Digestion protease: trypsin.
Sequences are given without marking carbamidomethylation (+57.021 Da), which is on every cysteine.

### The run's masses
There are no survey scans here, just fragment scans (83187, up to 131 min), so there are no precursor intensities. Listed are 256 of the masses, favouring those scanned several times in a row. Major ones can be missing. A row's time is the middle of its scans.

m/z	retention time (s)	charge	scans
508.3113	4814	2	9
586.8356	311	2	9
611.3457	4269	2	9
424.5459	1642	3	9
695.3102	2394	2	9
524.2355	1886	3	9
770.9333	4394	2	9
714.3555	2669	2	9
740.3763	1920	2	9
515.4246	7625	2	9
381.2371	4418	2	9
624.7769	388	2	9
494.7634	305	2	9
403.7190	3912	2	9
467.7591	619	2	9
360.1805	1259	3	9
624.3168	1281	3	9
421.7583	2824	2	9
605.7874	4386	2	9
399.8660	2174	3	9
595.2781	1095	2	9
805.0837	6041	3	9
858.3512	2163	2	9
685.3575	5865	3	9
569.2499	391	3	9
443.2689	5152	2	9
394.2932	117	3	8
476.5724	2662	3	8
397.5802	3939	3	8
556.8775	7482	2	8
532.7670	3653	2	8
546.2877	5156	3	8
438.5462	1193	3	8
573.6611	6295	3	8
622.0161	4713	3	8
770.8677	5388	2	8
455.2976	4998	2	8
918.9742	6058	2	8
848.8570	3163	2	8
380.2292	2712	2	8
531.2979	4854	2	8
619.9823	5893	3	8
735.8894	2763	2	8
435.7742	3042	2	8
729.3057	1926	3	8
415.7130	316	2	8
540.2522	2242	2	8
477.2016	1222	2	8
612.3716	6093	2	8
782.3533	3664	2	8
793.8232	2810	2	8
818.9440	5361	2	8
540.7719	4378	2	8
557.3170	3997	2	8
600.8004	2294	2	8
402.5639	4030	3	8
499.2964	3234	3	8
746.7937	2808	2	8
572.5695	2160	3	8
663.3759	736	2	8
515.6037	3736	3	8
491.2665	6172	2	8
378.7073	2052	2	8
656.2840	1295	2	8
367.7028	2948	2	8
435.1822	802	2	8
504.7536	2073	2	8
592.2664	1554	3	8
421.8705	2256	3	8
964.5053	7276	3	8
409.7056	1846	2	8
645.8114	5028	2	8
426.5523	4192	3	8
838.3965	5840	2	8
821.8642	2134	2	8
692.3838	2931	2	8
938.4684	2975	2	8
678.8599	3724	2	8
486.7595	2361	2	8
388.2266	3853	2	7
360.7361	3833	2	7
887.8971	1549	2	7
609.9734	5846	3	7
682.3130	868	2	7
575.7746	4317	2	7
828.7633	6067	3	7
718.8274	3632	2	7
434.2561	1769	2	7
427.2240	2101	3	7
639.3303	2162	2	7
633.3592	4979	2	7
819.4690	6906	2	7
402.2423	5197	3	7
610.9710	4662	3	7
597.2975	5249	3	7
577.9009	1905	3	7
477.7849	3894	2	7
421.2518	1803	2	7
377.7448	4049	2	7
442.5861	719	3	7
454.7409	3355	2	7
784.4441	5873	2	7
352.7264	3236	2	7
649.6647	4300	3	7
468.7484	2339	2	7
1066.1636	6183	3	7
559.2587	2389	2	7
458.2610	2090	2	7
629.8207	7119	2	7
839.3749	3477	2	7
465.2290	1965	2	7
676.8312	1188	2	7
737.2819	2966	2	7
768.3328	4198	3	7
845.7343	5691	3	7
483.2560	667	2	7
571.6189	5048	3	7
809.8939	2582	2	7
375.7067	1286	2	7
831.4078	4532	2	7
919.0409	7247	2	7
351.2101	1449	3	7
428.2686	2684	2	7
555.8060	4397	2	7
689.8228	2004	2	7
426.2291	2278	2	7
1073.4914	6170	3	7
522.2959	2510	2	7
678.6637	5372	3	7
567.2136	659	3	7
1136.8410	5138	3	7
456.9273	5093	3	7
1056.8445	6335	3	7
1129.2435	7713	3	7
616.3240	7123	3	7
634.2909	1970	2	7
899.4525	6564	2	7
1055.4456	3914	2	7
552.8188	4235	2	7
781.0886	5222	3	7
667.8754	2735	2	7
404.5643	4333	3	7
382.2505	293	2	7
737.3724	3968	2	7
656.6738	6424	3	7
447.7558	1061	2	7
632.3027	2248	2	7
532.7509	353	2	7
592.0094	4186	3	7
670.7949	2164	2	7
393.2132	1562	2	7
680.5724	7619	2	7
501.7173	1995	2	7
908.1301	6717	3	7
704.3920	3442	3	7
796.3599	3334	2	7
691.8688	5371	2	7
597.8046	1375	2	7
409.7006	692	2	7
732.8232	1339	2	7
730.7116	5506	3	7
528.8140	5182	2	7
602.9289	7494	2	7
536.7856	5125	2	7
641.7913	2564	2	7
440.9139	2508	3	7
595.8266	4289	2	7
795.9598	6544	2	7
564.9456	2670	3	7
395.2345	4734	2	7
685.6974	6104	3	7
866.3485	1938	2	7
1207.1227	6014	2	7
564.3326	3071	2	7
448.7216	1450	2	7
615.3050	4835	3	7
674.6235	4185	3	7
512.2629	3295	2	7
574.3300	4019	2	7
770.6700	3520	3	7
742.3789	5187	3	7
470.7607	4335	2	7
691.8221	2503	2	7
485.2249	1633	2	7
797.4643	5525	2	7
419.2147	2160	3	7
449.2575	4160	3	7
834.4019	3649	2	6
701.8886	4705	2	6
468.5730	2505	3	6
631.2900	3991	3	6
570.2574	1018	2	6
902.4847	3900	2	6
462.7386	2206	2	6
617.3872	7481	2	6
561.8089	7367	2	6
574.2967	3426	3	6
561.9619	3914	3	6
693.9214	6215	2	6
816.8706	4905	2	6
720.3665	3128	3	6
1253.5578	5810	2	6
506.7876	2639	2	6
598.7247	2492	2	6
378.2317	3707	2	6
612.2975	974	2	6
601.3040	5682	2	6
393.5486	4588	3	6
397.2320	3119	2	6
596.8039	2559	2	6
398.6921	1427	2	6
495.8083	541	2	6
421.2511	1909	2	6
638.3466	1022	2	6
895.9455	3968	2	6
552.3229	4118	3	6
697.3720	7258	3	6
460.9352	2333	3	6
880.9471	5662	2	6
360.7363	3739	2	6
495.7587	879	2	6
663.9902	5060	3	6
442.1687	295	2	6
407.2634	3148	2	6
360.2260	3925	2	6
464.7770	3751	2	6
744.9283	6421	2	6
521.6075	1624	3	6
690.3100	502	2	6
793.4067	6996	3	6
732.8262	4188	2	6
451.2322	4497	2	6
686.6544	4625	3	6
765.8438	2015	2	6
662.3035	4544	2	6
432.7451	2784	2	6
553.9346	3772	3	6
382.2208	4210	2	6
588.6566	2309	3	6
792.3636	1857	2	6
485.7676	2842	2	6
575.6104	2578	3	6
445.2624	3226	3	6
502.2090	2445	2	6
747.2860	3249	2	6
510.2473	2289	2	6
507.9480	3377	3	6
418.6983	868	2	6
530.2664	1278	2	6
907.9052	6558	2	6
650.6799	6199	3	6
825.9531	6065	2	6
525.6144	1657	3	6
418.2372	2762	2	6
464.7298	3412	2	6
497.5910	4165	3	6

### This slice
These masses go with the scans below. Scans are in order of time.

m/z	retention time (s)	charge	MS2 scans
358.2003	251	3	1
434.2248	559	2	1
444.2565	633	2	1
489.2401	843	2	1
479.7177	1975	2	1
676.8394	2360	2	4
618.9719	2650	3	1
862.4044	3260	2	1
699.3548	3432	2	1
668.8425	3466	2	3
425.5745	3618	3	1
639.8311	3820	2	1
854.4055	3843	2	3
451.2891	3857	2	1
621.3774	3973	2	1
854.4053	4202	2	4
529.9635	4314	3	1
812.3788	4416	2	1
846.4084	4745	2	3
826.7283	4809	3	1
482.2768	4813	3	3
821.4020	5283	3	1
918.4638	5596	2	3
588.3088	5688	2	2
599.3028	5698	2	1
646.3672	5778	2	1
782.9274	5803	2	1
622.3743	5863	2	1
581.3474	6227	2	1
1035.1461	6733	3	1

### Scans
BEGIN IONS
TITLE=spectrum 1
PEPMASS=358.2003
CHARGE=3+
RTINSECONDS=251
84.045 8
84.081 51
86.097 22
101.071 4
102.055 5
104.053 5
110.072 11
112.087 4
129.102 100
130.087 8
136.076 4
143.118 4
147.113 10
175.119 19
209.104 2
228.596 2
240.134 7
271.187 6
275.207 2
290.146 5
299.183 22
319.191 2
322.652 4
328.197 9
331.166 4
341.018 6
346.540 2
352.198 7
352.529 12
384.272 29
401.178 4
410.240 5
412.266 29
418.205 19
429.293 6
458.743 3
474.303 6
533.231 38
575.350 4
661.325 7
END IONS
Best hit: RAALKDQDR (very high)
Annotated peaks: 84.045: imm Q-NH3, 84.081: imm K-NH3, 86.097: imm L/I, 101.071: imm Q, 112.087: imm R-NH3, 175.119: y1, 271.187: a3, 290.146: y2, 299.183: b3, 319.191: b6-H2O++, 322.652: y5-NH3++, 328.197: b6++, 331.166: y5++, 352.198: precursor-H2O+++, 384.272: a4, 401.178: y3-NH3, 412.266: b4, 418.205: y3, 458.743: y8++, 533.231: y4, 661.325: y5

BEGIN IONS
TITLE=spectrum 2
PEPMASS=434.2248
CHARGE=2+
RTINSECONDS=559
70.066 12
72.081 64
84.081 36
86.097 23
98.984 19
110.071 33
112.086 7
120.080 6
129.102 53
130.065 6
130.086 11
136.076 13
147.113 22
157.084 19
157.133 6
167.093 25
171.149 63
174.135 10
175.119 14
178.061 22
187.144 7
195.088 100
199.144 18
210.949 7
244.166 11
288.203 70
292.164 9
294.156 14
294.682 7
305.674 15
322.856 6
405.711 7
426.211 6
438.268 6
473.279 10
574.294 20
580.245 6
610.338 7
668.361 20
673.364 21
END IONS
Best hit: GHVNGDLR (very high)
Annotated peaks: 72.081: imm V, 86.097: imm L/I, 110.071: imm H, 112.086: imm R-NH3, 167.093: a2, 175.119: y1, 195.088: b2, 288.203: y2, 294.156: b3, 405.711: y7++, 574.294: y5, 580.245: b6, 673.364: y6

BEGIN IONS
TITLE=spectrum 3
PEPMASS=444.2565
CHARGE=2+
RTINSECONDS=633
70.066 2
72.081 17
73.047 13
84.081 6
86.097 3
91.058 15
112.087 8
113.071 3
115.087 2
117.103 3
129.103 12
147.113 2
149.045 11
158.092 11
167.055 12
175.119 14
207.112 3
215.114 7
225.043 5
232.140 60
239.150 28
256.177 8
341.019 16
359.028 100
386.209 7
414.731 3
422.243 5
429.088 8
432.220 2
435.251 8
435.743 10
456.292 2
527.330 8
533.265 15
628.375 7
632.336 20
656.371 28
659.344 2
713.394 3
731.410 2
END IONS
Best hit: VRVTAEGR (very high)
Annotated peaks: 72.081: imm V, 112.087: imm R-NH3, 158.092: y1-NH3, 175.119: y1, 215.114: y2-NH3, 232.140: y2, 239.150: b2-NH3, 256.177: b2, 386.209: y7-NH3++, 432.220: y4, 435.251: precursor-H2O++, 435.743: precursor-NH3++, 456.292: b4, 527.330: b5, 533.265: y5, 628.375: a6, 632.336: y6, 656.371: b6, 713.394: b7

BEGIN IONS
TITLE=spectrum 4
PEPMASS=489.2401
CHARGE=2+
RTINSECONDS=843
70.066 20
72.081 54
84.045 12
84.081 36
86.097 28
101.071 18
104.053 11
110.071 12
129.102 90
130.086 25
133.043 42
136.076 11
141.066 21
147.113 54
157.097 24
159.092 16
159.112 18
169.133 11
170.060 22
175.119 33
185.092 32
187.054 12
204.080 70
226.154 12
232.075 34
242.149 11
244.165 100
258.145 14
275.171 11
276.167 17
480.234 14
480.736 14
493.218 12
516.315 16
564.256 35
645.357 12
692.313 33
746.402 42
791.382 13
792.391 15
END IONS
Best hit: CATELQQK (very high)
Annotated peaks: 84.045: imm E-H2O, 84.081: imm K-NH3, 86.097: imm L/I, 101.071: imm Q, 129.102: y1-H2O, 130.086: y1-NH3, 133.043: a1, 147.113: y1, 204.080: a2, 232.075: b2, 258.145: y2-NH3, 275.171: y2, 480.234: precursor-H2O++, 480.736: precursor-H2O++ isotope, 516.315: y4, 645.357: y5, 746.402: y6

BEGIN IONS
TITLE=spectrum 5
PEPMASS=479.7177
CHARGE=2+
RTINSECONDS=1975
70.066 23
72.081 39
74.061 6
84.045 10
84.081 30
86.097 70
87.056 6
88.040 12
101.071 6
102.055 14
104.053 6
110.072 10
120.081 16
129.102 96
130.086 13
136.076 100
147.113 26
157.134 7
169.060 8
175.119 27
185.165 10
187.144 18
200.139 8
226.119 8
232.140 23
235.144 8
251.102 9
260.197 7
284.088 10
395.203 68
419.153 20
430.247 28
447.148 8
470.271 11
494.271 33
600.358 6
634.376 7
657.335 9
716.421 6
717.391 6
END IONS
Best hit: EGDYVYGR (very high)
Annotated peaks: 72.081: imm V, 84.045: imm E-H2O, 88.040: imm D, 102.055: a1, 136.076: imm Y, 169.060: b2-H2O, 175.119: y1, 232.140: y2, 284.088: b3-H2O, 395.203: y3, 447.148: b4-H2O, 494.271: y4, 657.335: y5

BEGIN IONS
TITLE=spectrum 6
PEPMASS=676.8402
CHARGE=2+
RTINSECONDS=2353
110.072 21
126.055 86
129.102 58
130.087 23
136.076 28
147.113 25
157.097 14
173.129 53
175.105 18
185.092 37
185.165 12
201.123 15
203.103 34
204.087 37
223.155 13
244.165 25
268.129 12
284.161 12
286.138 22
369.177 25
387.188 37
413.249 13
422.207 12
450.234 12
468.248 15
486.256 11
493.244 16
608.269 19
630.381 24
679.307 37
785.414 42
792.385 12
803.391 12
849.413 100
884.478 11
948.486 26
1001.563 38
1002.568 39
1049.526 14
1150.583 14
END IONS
Best hit: TTTTVGLADAM[Oxidation]QK (very high)
Annotated peaks: 129.102: y1-H2O, 130.087: y1-NH3, 147.113: y1, 157.097: int VG, 173.129: int TV-CO, 175.105: a2, 185.092: b2-H2O, 201.123: int TV, 203.103: b2, 286.138: b3-H2O, 387.188: b4-H2O, 422.207: y3, 486.256: b5-H2O, 493.244: y4, 608.269: y5, 679.307: y6, 785.414: y8-CH4SO, 792.385: y7, 849.413: y8, 884.478: y9-CH4SO, 948.486: y9, 1049.526: y10, 1150.583: y11

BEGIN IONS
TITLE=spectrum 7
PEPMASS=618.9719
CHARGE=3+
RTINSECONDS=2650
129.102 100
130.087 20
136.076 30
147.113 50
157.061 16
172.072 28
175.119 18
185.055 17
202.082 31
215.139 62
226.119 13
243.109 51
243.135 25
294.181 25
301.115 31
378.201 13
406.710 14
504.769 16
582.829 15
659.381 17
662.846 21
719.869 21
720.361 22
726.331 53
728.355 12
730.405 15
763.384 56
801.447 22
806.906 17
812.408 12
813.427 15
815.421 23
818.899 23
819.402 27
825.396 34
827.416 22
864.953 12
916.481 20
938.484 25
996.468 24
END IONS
Best hit: SNQSNCYNQRPIVFK (very high)
Annotated peaks: 129.102: y1-H2O, 130.087: y1-NH3, 136.076: imm Y, 147.113: y1, 185.055: b2-NH3, 202.082: b2, 294.181: y2, 582.829: y9++, 662.846: y10++, 719.869: y11++, 763.384: y12++, 818.899: y13-NH3++, 819.402: y13-NH3++ isotope, 827.416: y13++

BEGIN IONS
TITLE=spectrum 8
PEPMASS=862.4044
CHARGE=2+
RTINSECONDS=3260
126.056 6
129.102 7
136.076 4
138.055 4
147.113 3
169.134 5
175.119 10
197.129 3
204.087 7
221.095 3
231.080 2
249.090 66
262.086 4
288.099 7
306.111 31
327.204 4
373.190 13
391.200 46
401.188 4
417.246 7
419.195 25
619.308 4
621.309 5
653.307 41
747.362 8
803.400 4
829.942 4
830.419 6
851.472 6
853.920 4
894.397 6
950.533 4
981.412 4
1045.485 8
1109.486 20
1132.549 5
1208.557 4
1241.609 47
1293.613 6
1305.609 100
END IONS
Best hit: M[Oxidation]TGIPVSQM[Oxidation]GASDIER (very high)
Annotated peaks: 169.134: int PV-CO, 175.119: y1, 197.129: int PV, 221.095: a2, 231.080: b2-H2O, 249.090: b2, 288.099: b3-H2O, 306.111: b3, 391.200: a4, 401.188: b4-H2O, 417.246: y3, 419.195: b4, 619.308: y5, 621.309: y12-CH4SO++, 653.307: y12++, 747.362: y7, 894.397: y8, 1045.485: y10-CH4SO, 1109.486: y10, 1208.557: y11, 1241.609: y12-CH4SO, 1305.609: y12

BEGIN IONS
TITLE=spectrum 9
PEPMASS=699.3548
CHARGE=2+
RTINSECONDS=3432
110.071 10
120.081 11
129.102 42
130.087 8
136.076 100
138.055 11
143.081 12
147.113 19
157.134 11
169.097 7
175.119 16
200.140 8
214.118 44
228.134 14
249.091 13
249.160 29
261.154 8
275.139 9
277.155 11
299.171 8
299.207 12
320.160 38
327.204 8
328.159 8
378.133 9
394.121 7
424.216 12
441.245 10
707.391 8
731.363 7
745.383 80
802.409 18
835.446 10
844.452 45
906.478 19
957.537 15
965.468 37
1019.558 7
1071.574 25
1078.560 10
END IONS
Best hit: GVYIYAQQVDNK (very high)
Annotated peaks: 129.102: a2, 130.087: y1-NH3, 136.076: imm Y, 147.113: y1, 261.154: y2, 320.160: b3, 328.159: int AQQ, 731.363: y6, 802.409: y7, 965.468: y8, 1078.560: y9

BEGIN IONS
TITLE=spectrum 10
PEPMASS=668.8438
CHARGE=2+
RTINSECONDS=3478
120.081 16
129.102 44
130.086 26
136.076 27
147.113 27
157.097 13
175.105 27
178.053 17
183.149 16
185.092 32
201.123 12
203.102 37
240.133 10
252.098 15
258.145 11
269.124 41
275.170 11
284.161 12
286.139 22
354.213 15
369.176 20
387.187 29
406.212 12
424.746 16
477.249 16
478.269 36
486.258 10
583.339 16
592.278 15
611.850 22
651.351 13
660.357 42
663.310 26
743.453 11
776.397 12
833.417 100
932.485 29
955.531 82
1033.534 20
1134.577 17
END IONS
Relative to scan 6, the neutral mass is about 15.99 Da lighter. The peaks in common include that scan's b2 and y1. Moved by the same mass: that scan's y3 to 406.212, y4 to 477.249, y5 to 592.278, y6 to 663.310, y7 to 776.397.
Best hit: TTTTVGLADAMQK (very high)
Annotated peaks: 129.102: y1-H2O, 130.086: y1-NH3, 147.113: y1, 157.097: int VG, 175.105: a2, 185.092: b2-H2O, 201.123: int TV, 203.102: b2, 258.145: y2-NH3, 275.170: y2, 286.139: b3-H2O, 387.187: b4-H2O, 406.212: y3, 477.249: y4, 486.258: b5-H2O, 592.278: y5, 663.310: y6, 776.397: y7, 833.417: y8, 932.485: y9, 1033.534: y10, 1134.577: y11

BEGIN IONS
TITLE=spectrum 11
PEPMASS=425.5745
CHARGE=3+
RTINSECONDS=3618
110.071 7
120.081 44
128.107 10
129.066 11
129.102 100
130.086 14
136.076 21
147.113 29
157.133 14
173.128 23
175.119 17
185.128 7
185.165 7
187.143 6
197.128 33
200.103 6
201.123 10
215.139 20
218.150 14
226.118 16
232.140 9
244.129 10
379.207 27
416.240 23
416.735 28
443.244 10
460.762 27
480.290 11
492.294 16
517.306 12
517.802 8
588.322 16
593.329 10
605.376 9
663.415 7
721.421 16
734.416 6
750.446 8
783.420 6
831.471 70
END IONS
Best hit: VTDKPEILFGR (very high)
Annotated peaks: 120.081: imm F, 173.128: a2, 175.119: y1, 201.123: b2, 232.140: y2, 379.207: y3, 416.240: y7++, 480.290: y8++, 492.294: y4, 588.322: y10++, 605.376: y5, 734.416: y6, 783.420: b7, 831.471: y7

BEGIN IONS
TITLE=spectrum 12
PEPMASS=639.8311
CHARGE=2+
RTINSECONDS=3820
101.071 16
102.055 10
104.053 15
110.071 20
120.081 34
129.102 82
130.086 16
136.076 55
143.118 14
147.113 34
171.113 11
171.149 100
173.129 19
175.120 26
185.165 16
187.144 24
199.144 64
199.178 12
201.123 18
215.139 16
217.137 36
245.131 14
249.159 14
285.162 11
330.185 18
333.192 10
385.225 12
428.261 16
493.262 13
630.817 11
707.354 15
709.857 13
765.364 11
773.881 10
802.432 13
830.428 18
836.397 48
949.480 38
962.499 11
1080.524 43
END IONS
Best hit: VVMIEDVTTSGK (high)
Annotated peaks: 102.055: imm E, 104.053: imm M, 129.102: y1-H2O, 130.086: y1-NH3, 147.113: y1, 171.149: a2, 173.129: int VT-CO, 199.144: b2, 201.123: int VT, 217.137: int MI-CO, 245.131: int MI, 330.185: b3, 493.262: y5, 707.354: y7, 836.397: y8, 949.480: y9, 1080.524: y10

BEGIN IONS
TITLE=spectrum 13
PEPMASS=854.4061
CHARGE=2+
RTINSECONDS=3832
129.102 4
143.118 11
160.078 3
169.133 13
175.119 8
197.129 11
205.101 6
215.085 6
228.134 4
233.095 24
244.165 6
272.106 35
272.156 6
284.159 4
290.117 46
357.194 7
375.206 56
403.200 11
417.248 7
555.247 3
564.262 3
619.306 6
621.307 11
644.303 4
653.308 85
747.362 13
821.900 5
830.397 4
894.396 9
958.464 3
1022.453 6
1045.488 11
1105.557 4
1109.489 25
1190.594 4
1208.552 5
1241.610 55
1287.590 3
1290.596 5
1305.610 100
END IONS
Against scan 8, this peptide measures about 16.00 Da lighter. The peaks in common include scan 8's y3, y5, y7, y8, y10, y11, y12 and y12++. Shifted by that mass: scan 8's b2 to 233.095, b3 to 290.117, b4 to 403.200.
Best hit: MTGIPVSQM[Oxidation]GASDIER (very high)
Annotated peaks: 169.133: int PV-CO, 175.119: y1, 197.129: int PV, 205.101: a2, 215.085: b2-H2O, 233.095: b2, 272.106: b3-H2O, 284.159: int PVS, 290.117: b3, 375.206: a4, 403.200: b4, 417.248: y3, 555.247: y10++, 619.306: y5, 621.307: y12-CH4SO++, 644.303: y12-H2O++, 653.308: y12++, 747.362: y7, 830.397: y8-CH4SO, 894.396: y8, 958.464: y9-CH4SO, 1022.453: y9, 1045.488: y10-CH4SO, 1109.489: y10, 1208.552: y11, 1241.610: y12-CH4SO, 1287.590: y12-H2O, 1305.610: y12

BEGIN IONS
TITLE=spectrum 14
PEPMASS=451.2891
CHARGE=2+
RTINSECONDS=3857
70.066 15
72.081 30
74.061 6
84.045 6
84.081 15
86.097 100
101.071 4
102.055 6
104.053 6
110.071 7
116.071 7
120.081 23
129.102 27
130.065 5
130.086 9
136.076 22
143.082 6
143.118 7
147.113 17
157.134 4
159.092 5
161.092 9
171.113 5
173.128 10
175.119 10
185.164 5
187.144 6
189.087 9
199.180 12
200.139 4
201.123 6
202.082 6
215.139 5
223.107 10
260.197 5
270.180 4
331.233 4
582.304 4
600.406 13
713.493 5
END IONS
Best hit: STIGVILAK (high)
Annotated peaks: 72.081: imm V, 74.061: imm T, 84.081: imm K-NH3, 86.097: imm L/I, 129.102: y1-H2O, 130.086: y1-NH3, 143.118: int IG-CO, 147.113: y1, 161.092: a2, 171.113: int IG, 187.144: int TI-CO, 189.087: b2, 200.139: y2-H2O, 201.123: y2-NH3, 215.139: int TI, 270.180: int IGV, 331.233: y3, 600.406: y6, 713.493: y7

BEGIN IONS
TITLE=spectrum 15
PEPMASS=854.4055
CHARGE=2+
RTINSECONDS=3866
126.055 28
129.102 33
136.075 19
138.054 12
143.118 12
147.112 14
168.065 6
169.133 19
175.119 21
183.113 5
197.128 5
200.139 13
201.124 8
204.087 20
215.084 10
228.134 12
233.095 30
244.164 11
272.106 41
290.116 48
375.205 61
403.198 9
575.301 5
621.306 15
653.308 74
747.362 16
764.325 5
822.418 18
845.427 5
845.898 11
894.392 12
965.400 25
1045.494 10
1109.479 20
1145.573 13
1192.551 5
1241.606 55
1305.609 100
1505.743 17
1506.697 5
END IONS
The same precursor as scan 13. The peaks in common include scan 13's b3, b4, y1, y7, y8, y10, y12 and y12++.
Best hit: MTGIPVSQM[Oxidation]GASDIER (high)
Annotated peaks: 169.133: int PV-CO, 175.119: y1, 197.128: int PV, 215.084: b2-H2O, 233.095: b2, 272.106: b3-H2O, 290.116: b3, 375.205: a4, 403.198: b4, 621.306: y12-CH4SO++, 653.308: y12++, 747.362: y7, 845.898: precursor-NH3++, 894.392: y8, 1045.494: y10-CH4SO, 1109.479: y10, 1241.606: y12-CH4SO, 1305.609: y12

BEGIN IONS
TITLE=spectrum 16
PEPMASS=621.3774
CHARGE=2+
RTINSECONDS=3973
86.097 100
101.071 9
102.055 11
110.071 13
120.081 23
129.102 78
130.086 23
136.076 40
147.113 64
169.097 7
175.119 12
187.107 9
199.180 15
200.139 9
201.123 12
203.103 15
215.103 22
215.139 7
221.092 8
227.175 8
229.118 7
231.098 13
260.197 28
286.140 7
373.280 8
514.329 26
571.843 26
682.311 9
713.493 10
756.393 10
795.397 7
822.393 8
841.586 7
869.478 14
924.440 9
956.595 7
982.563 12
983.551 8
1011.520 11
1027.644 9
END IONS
Best hit: VDADKNLLLIK (very high)
Annotated peaks: 86.097: imm L/I, 129.102: y1-H2O, 130.086: y1-NH3, 147.113: y1, 187.107: a2, 199.180: int LL-CO, 215.103: b2, 227.175: int LL, 260.197: y2, 286.140: b3, 373.280: y3, 514.329: y9++, 571.843: y10++, 713.493: y6, 756.393: b7, 841.586: y7, 869.478: b8, 982.563: b9, 1027.644: y9

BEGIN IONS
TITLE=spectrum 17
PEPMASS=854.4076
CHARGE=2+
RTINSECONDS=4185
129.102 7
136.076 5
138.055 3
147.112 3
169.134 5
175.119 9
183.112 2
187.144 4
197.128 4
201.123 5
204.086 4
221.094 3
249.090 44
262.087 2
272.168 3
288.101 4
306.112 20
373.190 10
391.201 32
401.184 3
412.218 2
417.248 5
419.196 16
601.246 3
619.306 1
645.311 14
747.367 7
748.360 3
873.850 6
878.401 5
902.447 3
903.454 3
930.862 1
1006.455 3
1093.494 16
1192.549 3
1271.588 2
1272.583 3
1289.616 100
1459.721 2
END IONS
Same precursor as scan 13, but 6 min later. A modification may sit on another residue here, which would move the fragments between the two sites. Recurring here: scan 13's y1, y3, y5 and y7.
Best hit: M[Oxidation]TGIPVSQMGASDIER (very high)
Annotated peaks: 169.134: int PV-CO, 175.119: y1, 197.128: int PV, 221.094: a2, 249.090: b2, 288.101: b3-H2O, 306.112: b3, 391.201: a4, 401.184: b4-H2O, 412.218: int PVSQ, 417.248: y3, 419.196: b4, 619.306: y5, 645.311: y12++, 747.367: y7, 878.401: y8, 1006.455: y9, 1093.494: y10, 1272.583: y12-NH3, 1289.616: y12, 1459.721: y14

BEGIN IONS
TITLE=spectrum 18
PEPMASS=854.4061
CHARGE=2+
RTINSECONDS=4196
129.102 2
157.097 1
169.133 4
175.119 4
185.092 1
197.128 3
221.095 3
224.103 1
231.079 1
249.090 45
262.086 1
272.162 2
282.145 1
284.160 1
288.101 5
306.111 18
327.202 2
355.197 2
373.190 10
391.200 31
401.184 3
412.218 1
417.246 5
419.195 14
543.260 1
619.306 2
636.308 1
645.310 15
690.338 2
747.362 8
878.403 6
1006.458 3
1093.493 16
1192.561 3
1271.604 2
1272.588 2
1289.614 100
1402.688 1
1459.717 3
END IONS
The same precursor as scan 13, but 6 min later. A modification may sit on another residue here, which would move the fragments between the two sites. The peaks in common include that scan's y1, y3, y5 and y7.
Best hit: M[Oxidation]TGIPVSQMGASDIER (very high)
Annotated peaks: 169.133: int PV-CO, 175.119: y1, 185.092: b2-CH4SO, 197.128: int PV, 221.095: a2, 231.079: b2-H2O, 249.090: b2, 272.162: int TGI, 284.160: int PVS, 288.101: b3-H2O, 306.111: b3, 355.197: b4-CH4SO, 391.200: a4, 401.184: b4-H2O, 412.218: int PVSQ, 417.246: y3, 419.195: b4, 543.260: int PVSQM, 619.306: y5, 636.308: y12-H2O++, 645.310: y12++, 690.338: y6, 747.362: y7, 878.403: y8, 1006.458: y9, 1093.493: y10, 1192.561: y11, 1271.604: y12-H2O, 1272.588: y12-NH3, 1289.614: y12, 1402.688: y13, 1459.717: y14

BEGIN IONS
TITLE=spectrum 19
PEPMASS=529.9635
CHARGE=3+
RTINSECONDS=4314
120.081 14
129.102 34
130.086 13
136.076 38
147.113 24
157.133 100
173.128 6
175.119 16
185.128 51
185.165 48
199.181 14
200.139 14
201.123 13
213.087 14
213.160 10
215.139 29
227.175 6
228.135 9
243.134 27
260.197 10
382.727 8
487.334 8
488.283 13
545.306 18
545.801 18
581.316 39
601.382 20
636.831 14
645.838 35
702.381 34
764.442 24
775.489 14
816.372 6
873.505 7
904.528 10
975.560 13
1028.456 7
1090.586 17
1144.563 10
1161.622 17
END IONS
Best hit: ALLEADAEYRPVLK (very high)
Annotated peaks: 129.102: y1-H2O, 130.086: y1-NH3, 136.076: imm Y, 147.113: y1, 157.133: a2, 185.128: b2, 185.165: int VL-CO, 199.181: int LL-CO, 213.160: int VL, 215.139: int LE-CO, 227.175: int LL, 243.134: int LE, 260.197: y2, 488.283: y8++, 545.801: y9++, 581.316: y10++, 636.831: y11-H2O++, 645.838: y11++, 702.381: y12++, 775.489: y6, 904.528: y7, 975.560: y8, 1090.586: y9, 1161.622: y10

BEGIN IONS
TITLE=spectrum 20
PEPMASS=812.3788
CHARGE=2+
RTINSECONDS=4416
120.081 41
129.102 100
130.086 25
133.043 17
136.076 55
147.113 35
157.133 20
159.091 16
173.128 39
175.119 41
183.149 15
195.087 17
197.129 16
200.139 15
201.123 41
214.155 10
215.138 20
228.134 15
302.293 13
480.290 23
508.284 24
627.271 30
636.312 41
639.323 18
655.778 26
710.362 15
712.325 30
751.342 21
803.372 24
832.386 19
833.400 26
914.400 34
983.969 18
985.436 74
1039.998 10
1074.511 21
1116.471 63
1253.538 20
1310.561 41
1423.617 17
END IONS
Best hit: SIIGHMAYDSTSWR (high)
Annotated peaks: 136.076: imm Y, 159.091: imm W, 173.128: a2, 175.119: y1, 195.087: int GH, 201.123: b2, 480.290: a5, 508.284: b5, 627.271: y10++, 636.312: y5, 639.323: b6, 655.778: y11++, 710.362: b7, 712.325: y12++, 751.342: y6, 803.372: precursor-H2O++, 914.400: y7, 985.436: y8, 1116.471: y9, 1253.538: y10, 1310.561: y11, 1423.617: y12

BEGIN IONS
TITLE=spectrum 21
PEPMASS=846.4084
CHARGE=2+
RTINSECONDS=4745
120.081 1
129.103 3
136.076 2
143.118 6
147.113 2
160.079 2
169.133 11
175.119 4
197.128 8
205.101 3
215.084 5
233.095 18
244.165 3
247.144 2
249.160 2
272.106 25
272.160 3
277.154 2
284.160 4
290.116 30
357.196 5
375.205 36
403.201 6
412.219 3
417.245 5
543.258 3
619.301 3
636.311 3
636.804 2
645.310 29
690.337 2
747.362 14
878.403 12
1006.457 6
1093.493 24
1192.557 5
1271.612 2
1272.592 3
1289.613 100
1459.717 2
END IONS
Against scan 15, the neutral mass is about 15.99 Da lighter. Recurring here: scan 15's b2, b3, b4, y1 and y7. Moved by the same mass, divided by the ion's charge: scan 15's y8 to 878.403, y10 to 1093.493, y12 to 1289.613, y12++ to 645.310.
Best hit: MTGIPVSQMGASDIER (very high)
Annotated peaks: 169.133: int PV-CO, 175.119: y1, 197.128: int PV, 205.101: a2, 215.084: b2-H2O, 233.095: b2, 272.106: b3-H2O, 272.160: int TGI, 284.160: int PVS, 290.116: b3, 375.205: a4, 403.201: b4, 412.219: int PVSQ, 417.245: y3, 543.258: int PVSQM, 619.301: y5, 636.311: y12-H2O++, 645.310: y12++, 690.337: y6, 747.362: y7, 878.403: y8, 1006.457: y9, 1093.493: y10, 1192.557: y11, 1271.612: y12-H2O, 1272.592: y12-NH3, 1289.613: y12, 1459.717: y14

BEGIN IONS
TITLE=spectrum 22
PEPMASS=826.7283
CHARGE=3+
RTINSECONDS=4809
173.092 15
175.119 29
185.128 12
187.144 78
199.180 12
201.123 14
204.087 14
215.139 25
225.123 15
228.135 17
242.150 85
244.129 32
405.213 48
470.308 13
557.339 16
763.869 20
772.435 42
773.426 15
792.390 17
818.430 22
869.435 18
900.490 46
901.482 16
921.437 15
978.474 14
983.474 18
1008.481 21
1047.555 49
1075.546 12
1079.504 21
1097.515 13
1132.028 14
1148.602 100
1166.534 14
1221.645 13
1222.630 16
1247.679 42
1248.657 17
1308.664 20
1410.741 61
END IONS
Best hit: TIGMDKIFYQNSGTEANEAM[Oxidation]IK picked at isotope +1 (low)
Annotated peaks: 187.144: a2, 215.139: b2, 792.390: y7, 921.437: y8, 1079.504: y10, 1132.028: y20++, 1166.534: y11

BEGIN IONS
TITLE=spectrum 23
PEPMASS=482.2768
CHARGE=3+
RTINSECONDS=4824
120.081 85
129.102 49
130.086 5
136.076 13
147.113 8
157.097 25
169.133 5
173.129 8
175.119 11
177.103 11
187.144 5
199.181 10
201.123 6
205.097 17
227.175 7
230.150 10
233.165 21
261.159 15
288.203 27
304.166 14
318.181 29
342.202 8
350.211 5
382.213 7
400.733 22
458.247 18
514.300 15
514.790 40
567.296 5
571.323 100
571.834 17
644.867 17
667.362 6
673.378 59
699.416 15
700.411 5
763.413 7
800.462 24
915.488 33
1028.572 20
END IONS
Best hit: VGFLLDTKGPEIR (very high)
Annotated peaks: 120.081: imm F, 129.102: a2, 157.097: b2, 175.119: y1, 177.103: int GF-CO, 199.181: int LL-CO, 205.097: int GF, 227.175: int LL, 230.150: int TK, 233.165: int FL-CO, 261.159: int FL, 288.203: y2, 304.166: b3, 318.181: int GFL, 342.202: int LLD, 350.211: y6++, 400.733: y7++, 458.247: y8++, 514.300: y4, 514.790: b10++, 571.323: y5, 644.867: y11++, 673.378: y12++, 699.416: y6, 800.462: y7, 915.488: y8, 1028.572: b10

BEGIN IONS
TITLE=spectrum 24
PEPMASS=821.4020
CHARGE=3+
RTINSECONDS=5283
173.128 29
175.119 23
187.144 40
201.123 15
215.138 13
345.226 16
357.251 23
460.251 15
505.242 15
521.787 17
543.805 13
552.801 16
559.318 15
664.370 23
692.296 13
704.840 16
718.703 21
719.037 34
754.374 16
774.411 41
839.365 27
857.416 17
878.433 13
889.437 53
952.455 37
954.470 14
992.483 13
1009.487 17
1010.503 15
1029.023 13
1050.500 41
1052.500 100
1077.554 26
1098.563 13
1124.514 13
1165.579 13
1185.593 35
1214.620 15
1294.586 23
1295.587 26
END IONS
Best hit: not identified

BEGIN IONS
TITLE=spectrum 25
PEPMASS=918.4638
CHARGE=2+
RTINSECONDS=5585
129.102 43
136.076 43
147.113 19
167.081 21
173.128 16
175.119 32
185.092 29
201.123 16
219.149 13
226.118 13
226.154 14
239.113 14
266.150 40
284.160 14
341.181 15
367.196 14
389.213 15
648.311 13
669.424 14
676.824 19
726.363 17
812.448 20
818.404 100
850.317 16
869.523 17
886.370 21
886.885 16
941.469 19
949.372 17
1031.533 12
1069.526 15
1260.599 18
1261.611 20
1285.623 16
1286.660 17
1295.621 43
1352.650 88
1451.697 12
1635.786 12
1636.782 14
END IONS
Best hit: VTPSVGPEQEYFIVDR (very high)
Annotated peaks: 136.076: imm Y, 167.081: int PS-H2O, 173.128: a2, 175.119: y1, 185.092: int PS, 201.123: b2, 266.150: int PSV-H2O, 284.160: int PSV, 341.181: int PSVG, 367.196: b4-H2O, 389.213: y3, 648.311: y10++, 676.824: y11++, 726.363: y12++, 818.404: y14++, 941.469: y7, 1069.526: y8, 1295.621: y10, 1352.650: y11, 1451.697: y12, 1635.786: y14, 1636.782: y14 isotope

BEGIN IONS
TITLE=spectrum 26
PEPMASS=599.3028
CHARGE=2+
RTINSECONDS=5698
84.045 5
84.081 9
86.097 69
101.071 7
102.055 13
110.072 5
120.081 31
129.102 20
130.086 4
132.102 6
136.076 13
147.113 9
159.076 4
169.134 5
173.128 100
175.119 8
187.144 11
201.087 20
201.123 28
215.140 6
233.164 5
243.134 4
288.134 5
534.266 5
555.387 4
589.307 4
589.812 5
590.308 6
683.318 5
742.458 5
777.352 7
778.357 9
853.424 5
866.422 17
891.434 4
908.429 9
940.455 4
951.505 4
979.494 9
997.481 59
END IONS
Best hit: TVGSGIVTEIEA, carrying a sodium ion in place of a proton (+21.982 Da) at an undetermined site (high)
Annotated peaks: 84.045: imm E-H2O, 86.097: imm L/I, 102.055: imm E, 173.128: a2, 201.087: y2-H2O, 201.123: b2, 215.140: int IE-CO, 243.134: int IE, 683.318: y6, 853.424: y8, 866.422: b9, 940.455: y9, 951.505: a10, 979.494: b10, 997.481: y10

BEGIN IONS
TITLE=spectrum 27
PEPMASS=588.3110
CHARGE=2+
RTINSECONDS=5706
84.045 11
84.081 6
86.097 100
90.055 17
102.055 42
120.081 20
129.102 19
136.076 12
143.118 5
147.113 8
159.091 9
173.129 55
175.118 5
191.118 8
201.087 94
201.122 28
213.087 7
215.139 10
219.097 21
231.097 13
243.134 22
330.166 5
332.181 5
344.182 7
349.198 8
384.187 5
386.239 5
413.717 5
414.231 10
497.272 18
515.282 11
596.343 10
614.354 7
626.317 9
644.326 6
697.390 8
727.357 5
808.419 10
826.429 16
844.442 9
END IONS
Best hit: TVGSGIVTEIEA (very high)
Annotated peaks: 84.045: imm E-H2O, 86.097: imm L/I, 90.055: y1, 102.055: imm E, 173.129: a2, 201.087: y2-H2O, 201.122: b2, 213.087: int TE-H2O, 215.139: int EI-CO, 219.097: y2, 231.097: int TE, 243.134: int EI, 330.166: int VTE, 332.181: y3, 344.182: int TEI, 384.187: b5-H2O, 497.272: b6-H2O, 515.282: b6, 596.343: b7-H2O, 614.354: b7, 697.390: b8-H2O, 826.429: b9-H2O, 844.442: b9

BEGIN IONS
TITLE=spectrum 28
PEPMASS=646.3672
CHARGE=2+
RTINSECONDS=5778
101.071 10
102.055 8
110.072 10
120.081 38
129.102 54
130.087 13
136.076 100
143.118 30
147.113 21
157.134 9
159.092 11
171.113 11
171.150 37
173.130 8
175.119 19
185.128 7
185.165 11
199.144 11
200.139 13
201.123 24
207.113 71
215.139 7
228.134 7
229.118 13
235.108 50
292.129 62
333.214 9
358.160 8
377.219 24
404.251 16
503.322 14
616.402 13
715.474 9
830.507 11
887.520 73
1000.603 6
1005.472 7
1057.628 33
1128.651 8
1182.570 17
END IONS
Best hit: YAGIGDVIVASVK (very high)
Annotated peaks: 129.102: y1-H2O, 130.087: y1-NH3, 136.076: imm Y, 143.118: int GI-CO, 147.113: y1, 171.113: int GI, 207.113: a2, 228.134: int GIG, 235.108: b2, 292.129: b3, 333.214: y3, 404.251: y4, 503.322: y5, 616.402: y6, 715.474: y7, 887.520: y9, 1000.603: y10, 1057.628: y11

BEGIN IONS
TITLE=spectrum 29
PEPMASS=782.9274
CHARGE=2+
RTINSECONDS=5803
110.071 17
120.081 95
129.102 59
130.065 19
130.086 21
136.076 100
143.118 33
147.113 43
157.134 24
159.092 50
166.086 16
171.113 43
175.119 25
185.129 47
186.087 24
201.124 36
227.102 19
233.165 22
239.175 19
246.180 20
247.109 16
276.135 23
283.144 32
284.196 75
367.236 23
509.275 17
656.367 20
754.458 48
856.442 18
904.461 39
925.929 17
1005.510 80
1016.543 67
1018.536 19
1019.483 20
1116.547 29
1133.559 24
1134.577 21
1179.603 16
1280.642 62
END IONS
Best hit: GLIFQTTDEEALVK picked at isotope +1 (high)
Annotated peaks: 120.081: imm F, 129.102: y1-H2O, 130.086: y1-NH3, 143.118: a2, 147.113: y1, 157.134: int AL-CO, 171.113: b2, 185.129: int AL, 246.180: y2, 276.135: int FQ, 284.196: b3, 904.461: y8, 1005.510: y9, 1116.547: y10-NH3, 1133.559: y10, 1280.642: y11

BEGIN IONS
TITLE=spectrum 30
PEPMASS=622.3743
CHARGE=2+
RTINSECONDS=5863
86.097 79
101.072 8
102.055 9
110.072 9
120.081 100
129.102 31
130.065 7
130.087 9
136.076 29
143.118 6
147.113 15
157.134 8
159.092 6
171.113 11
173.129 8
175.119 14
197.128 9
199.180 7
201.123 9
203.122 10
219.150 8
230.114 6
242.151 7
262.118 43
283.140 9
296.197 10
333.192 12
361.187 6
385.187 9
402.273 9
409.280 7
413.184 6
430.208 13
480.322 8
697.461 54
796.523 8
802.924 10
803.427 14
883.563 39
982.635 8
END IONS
Best hit: GGFVSVPVVLAAK (very high)
Annotated peaks: 86.097: imm L/I, 120.081: imm F, 129.102: y1-H2O, 130.087: y1-NH3, 147.113: y1, 197.128: int VP, 201.123: y2-NH3, 262.118: b3, 296.197: int VPV, 333.192: a4, 361.187: b4, 402.273: y4, 409.280: int PVVL, 430.208: b5-H2O, 480.322: int PVVLA, 697.461: y7, 796.523: y8, 883.563: y9, 982.635: y10

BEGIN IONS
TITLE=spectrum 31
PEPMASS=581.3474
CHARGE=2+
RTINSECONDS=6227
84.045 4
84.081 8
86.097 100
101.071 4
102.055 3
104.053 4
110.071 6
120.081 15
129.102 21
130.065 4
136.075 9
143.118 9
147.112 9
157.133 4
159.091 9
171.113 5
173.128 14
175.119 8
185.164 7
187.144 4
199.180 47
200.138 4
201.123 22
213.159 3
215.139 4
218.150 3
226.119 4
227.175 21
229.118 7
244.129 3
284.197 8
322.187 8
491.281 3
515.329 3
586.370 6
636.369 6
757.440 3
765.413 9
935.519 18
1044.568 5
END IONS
Best hit: LLGIEGTFLAK (very high)
Annotated peaks: 84.045: imm E-H2O, 84.081: imm K-NH3, 86.097: imm L/I, 102.055: imm E, 120.081: imm F, 129.102: y1-H2O, 143.118: int LG-CO, 147.112: y1, 171.113: int LG, 199.180: a2, 200.138: y2-H2O, 201.123: y2-NH3, 218.150: y2, 227.175: b2, 284.197: b3, 636.369: y6, 765.413: y7, 935.519: y9

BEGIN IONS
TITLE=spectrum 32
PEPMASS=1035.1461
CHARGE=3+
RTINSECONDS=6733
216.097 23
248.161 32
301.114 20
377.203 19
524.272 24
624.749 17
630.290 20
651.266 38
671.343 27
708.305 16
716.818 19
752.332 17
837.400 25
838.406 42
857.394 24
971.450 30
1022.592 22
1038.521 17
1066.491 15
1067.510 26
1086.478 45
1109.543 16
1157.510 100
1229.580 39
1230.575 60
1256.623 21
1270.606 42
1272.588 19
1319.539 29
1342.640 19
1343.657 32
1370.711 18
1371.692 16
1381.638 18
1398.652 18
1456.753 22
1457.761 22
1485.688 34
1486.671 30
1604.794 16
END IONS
Best hit: VCADLANCAGDTAIALSQIADNGEFFETK picked at isotope +2 (high)
Annotated peaks: 216.097: int SQ, 248.161: y2, 301.114: int ADN, 377.203: y3, 524.272: y4, 630.290: b6, 671.343: y5, 857.394: y7, 971.450: y8, 1086.478: y9, 1157.510: y10, 1270.606: y11, 1319.539: b13, 1381.638: y12-NH3, 1398.652: y12, 1485.688: y13

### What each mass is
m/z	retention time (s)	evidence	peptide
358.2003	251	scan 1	RAALKDQDR
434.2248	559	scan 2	GHVNGDLR
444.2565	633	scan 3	VRVTAEGR
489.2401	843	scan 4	CATELQQK
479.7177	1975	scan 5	EGDYVYGR
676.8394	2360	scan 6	TTTTVGLADAM[Oxidation]QK
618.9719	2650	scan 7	SNQSNCYNQRPIVFK
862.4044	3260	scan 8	M[Oxidation]TGIPVSQM[Oxidation]GASDIER
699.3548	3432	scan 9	GVYIYAQQVDNK
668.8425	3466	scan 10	TTTTVGLADAMQK
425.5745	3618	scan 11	VTDKPEILFGR
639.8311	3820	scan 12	VVMIEDVTTSGK
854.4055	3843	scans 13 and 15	MTGIPVSQM[Oxidation]GASDIER
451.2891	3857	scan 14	STIGVILAK
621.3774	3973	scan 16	VDADKNLLLIK
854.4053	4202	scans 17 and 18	M[Oxidation]TGIPVSQMGASDIER
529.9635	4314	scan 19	ALLEADAEYRPVLK
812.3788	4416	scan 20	SIIGHMAYDSTSWR
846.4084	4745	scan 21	MTGIPVSQMGASDIER
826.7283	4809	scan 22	TIGMDKIFYQNSGTEANEAM[Oxidation]IK picked at isotope +1 (uncertain)
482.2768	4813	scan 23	VGFLLDTKGPEIR
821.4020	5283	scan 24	not assigned
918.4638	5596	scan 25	VTPSVGPEQEYFIVDR
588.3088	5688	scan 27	TVGSGIVTEIEA
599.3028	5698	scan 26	TVGSGIVTEIEA, carrying a sodium ion in place of a proton (+21.982 Da) at an undetermined site
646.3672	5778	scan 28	YAGIGDVIVASVK
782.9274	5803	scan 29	GLIFQTTDEEALVK picked at isotope +1
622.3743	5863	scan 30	GGFVSVPVVLAAK
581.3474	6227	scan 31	LLGIEGTFLAK
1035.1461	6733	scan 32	VCADLANCAGDTAIALSQIADNGEFFETK picked at isotope +2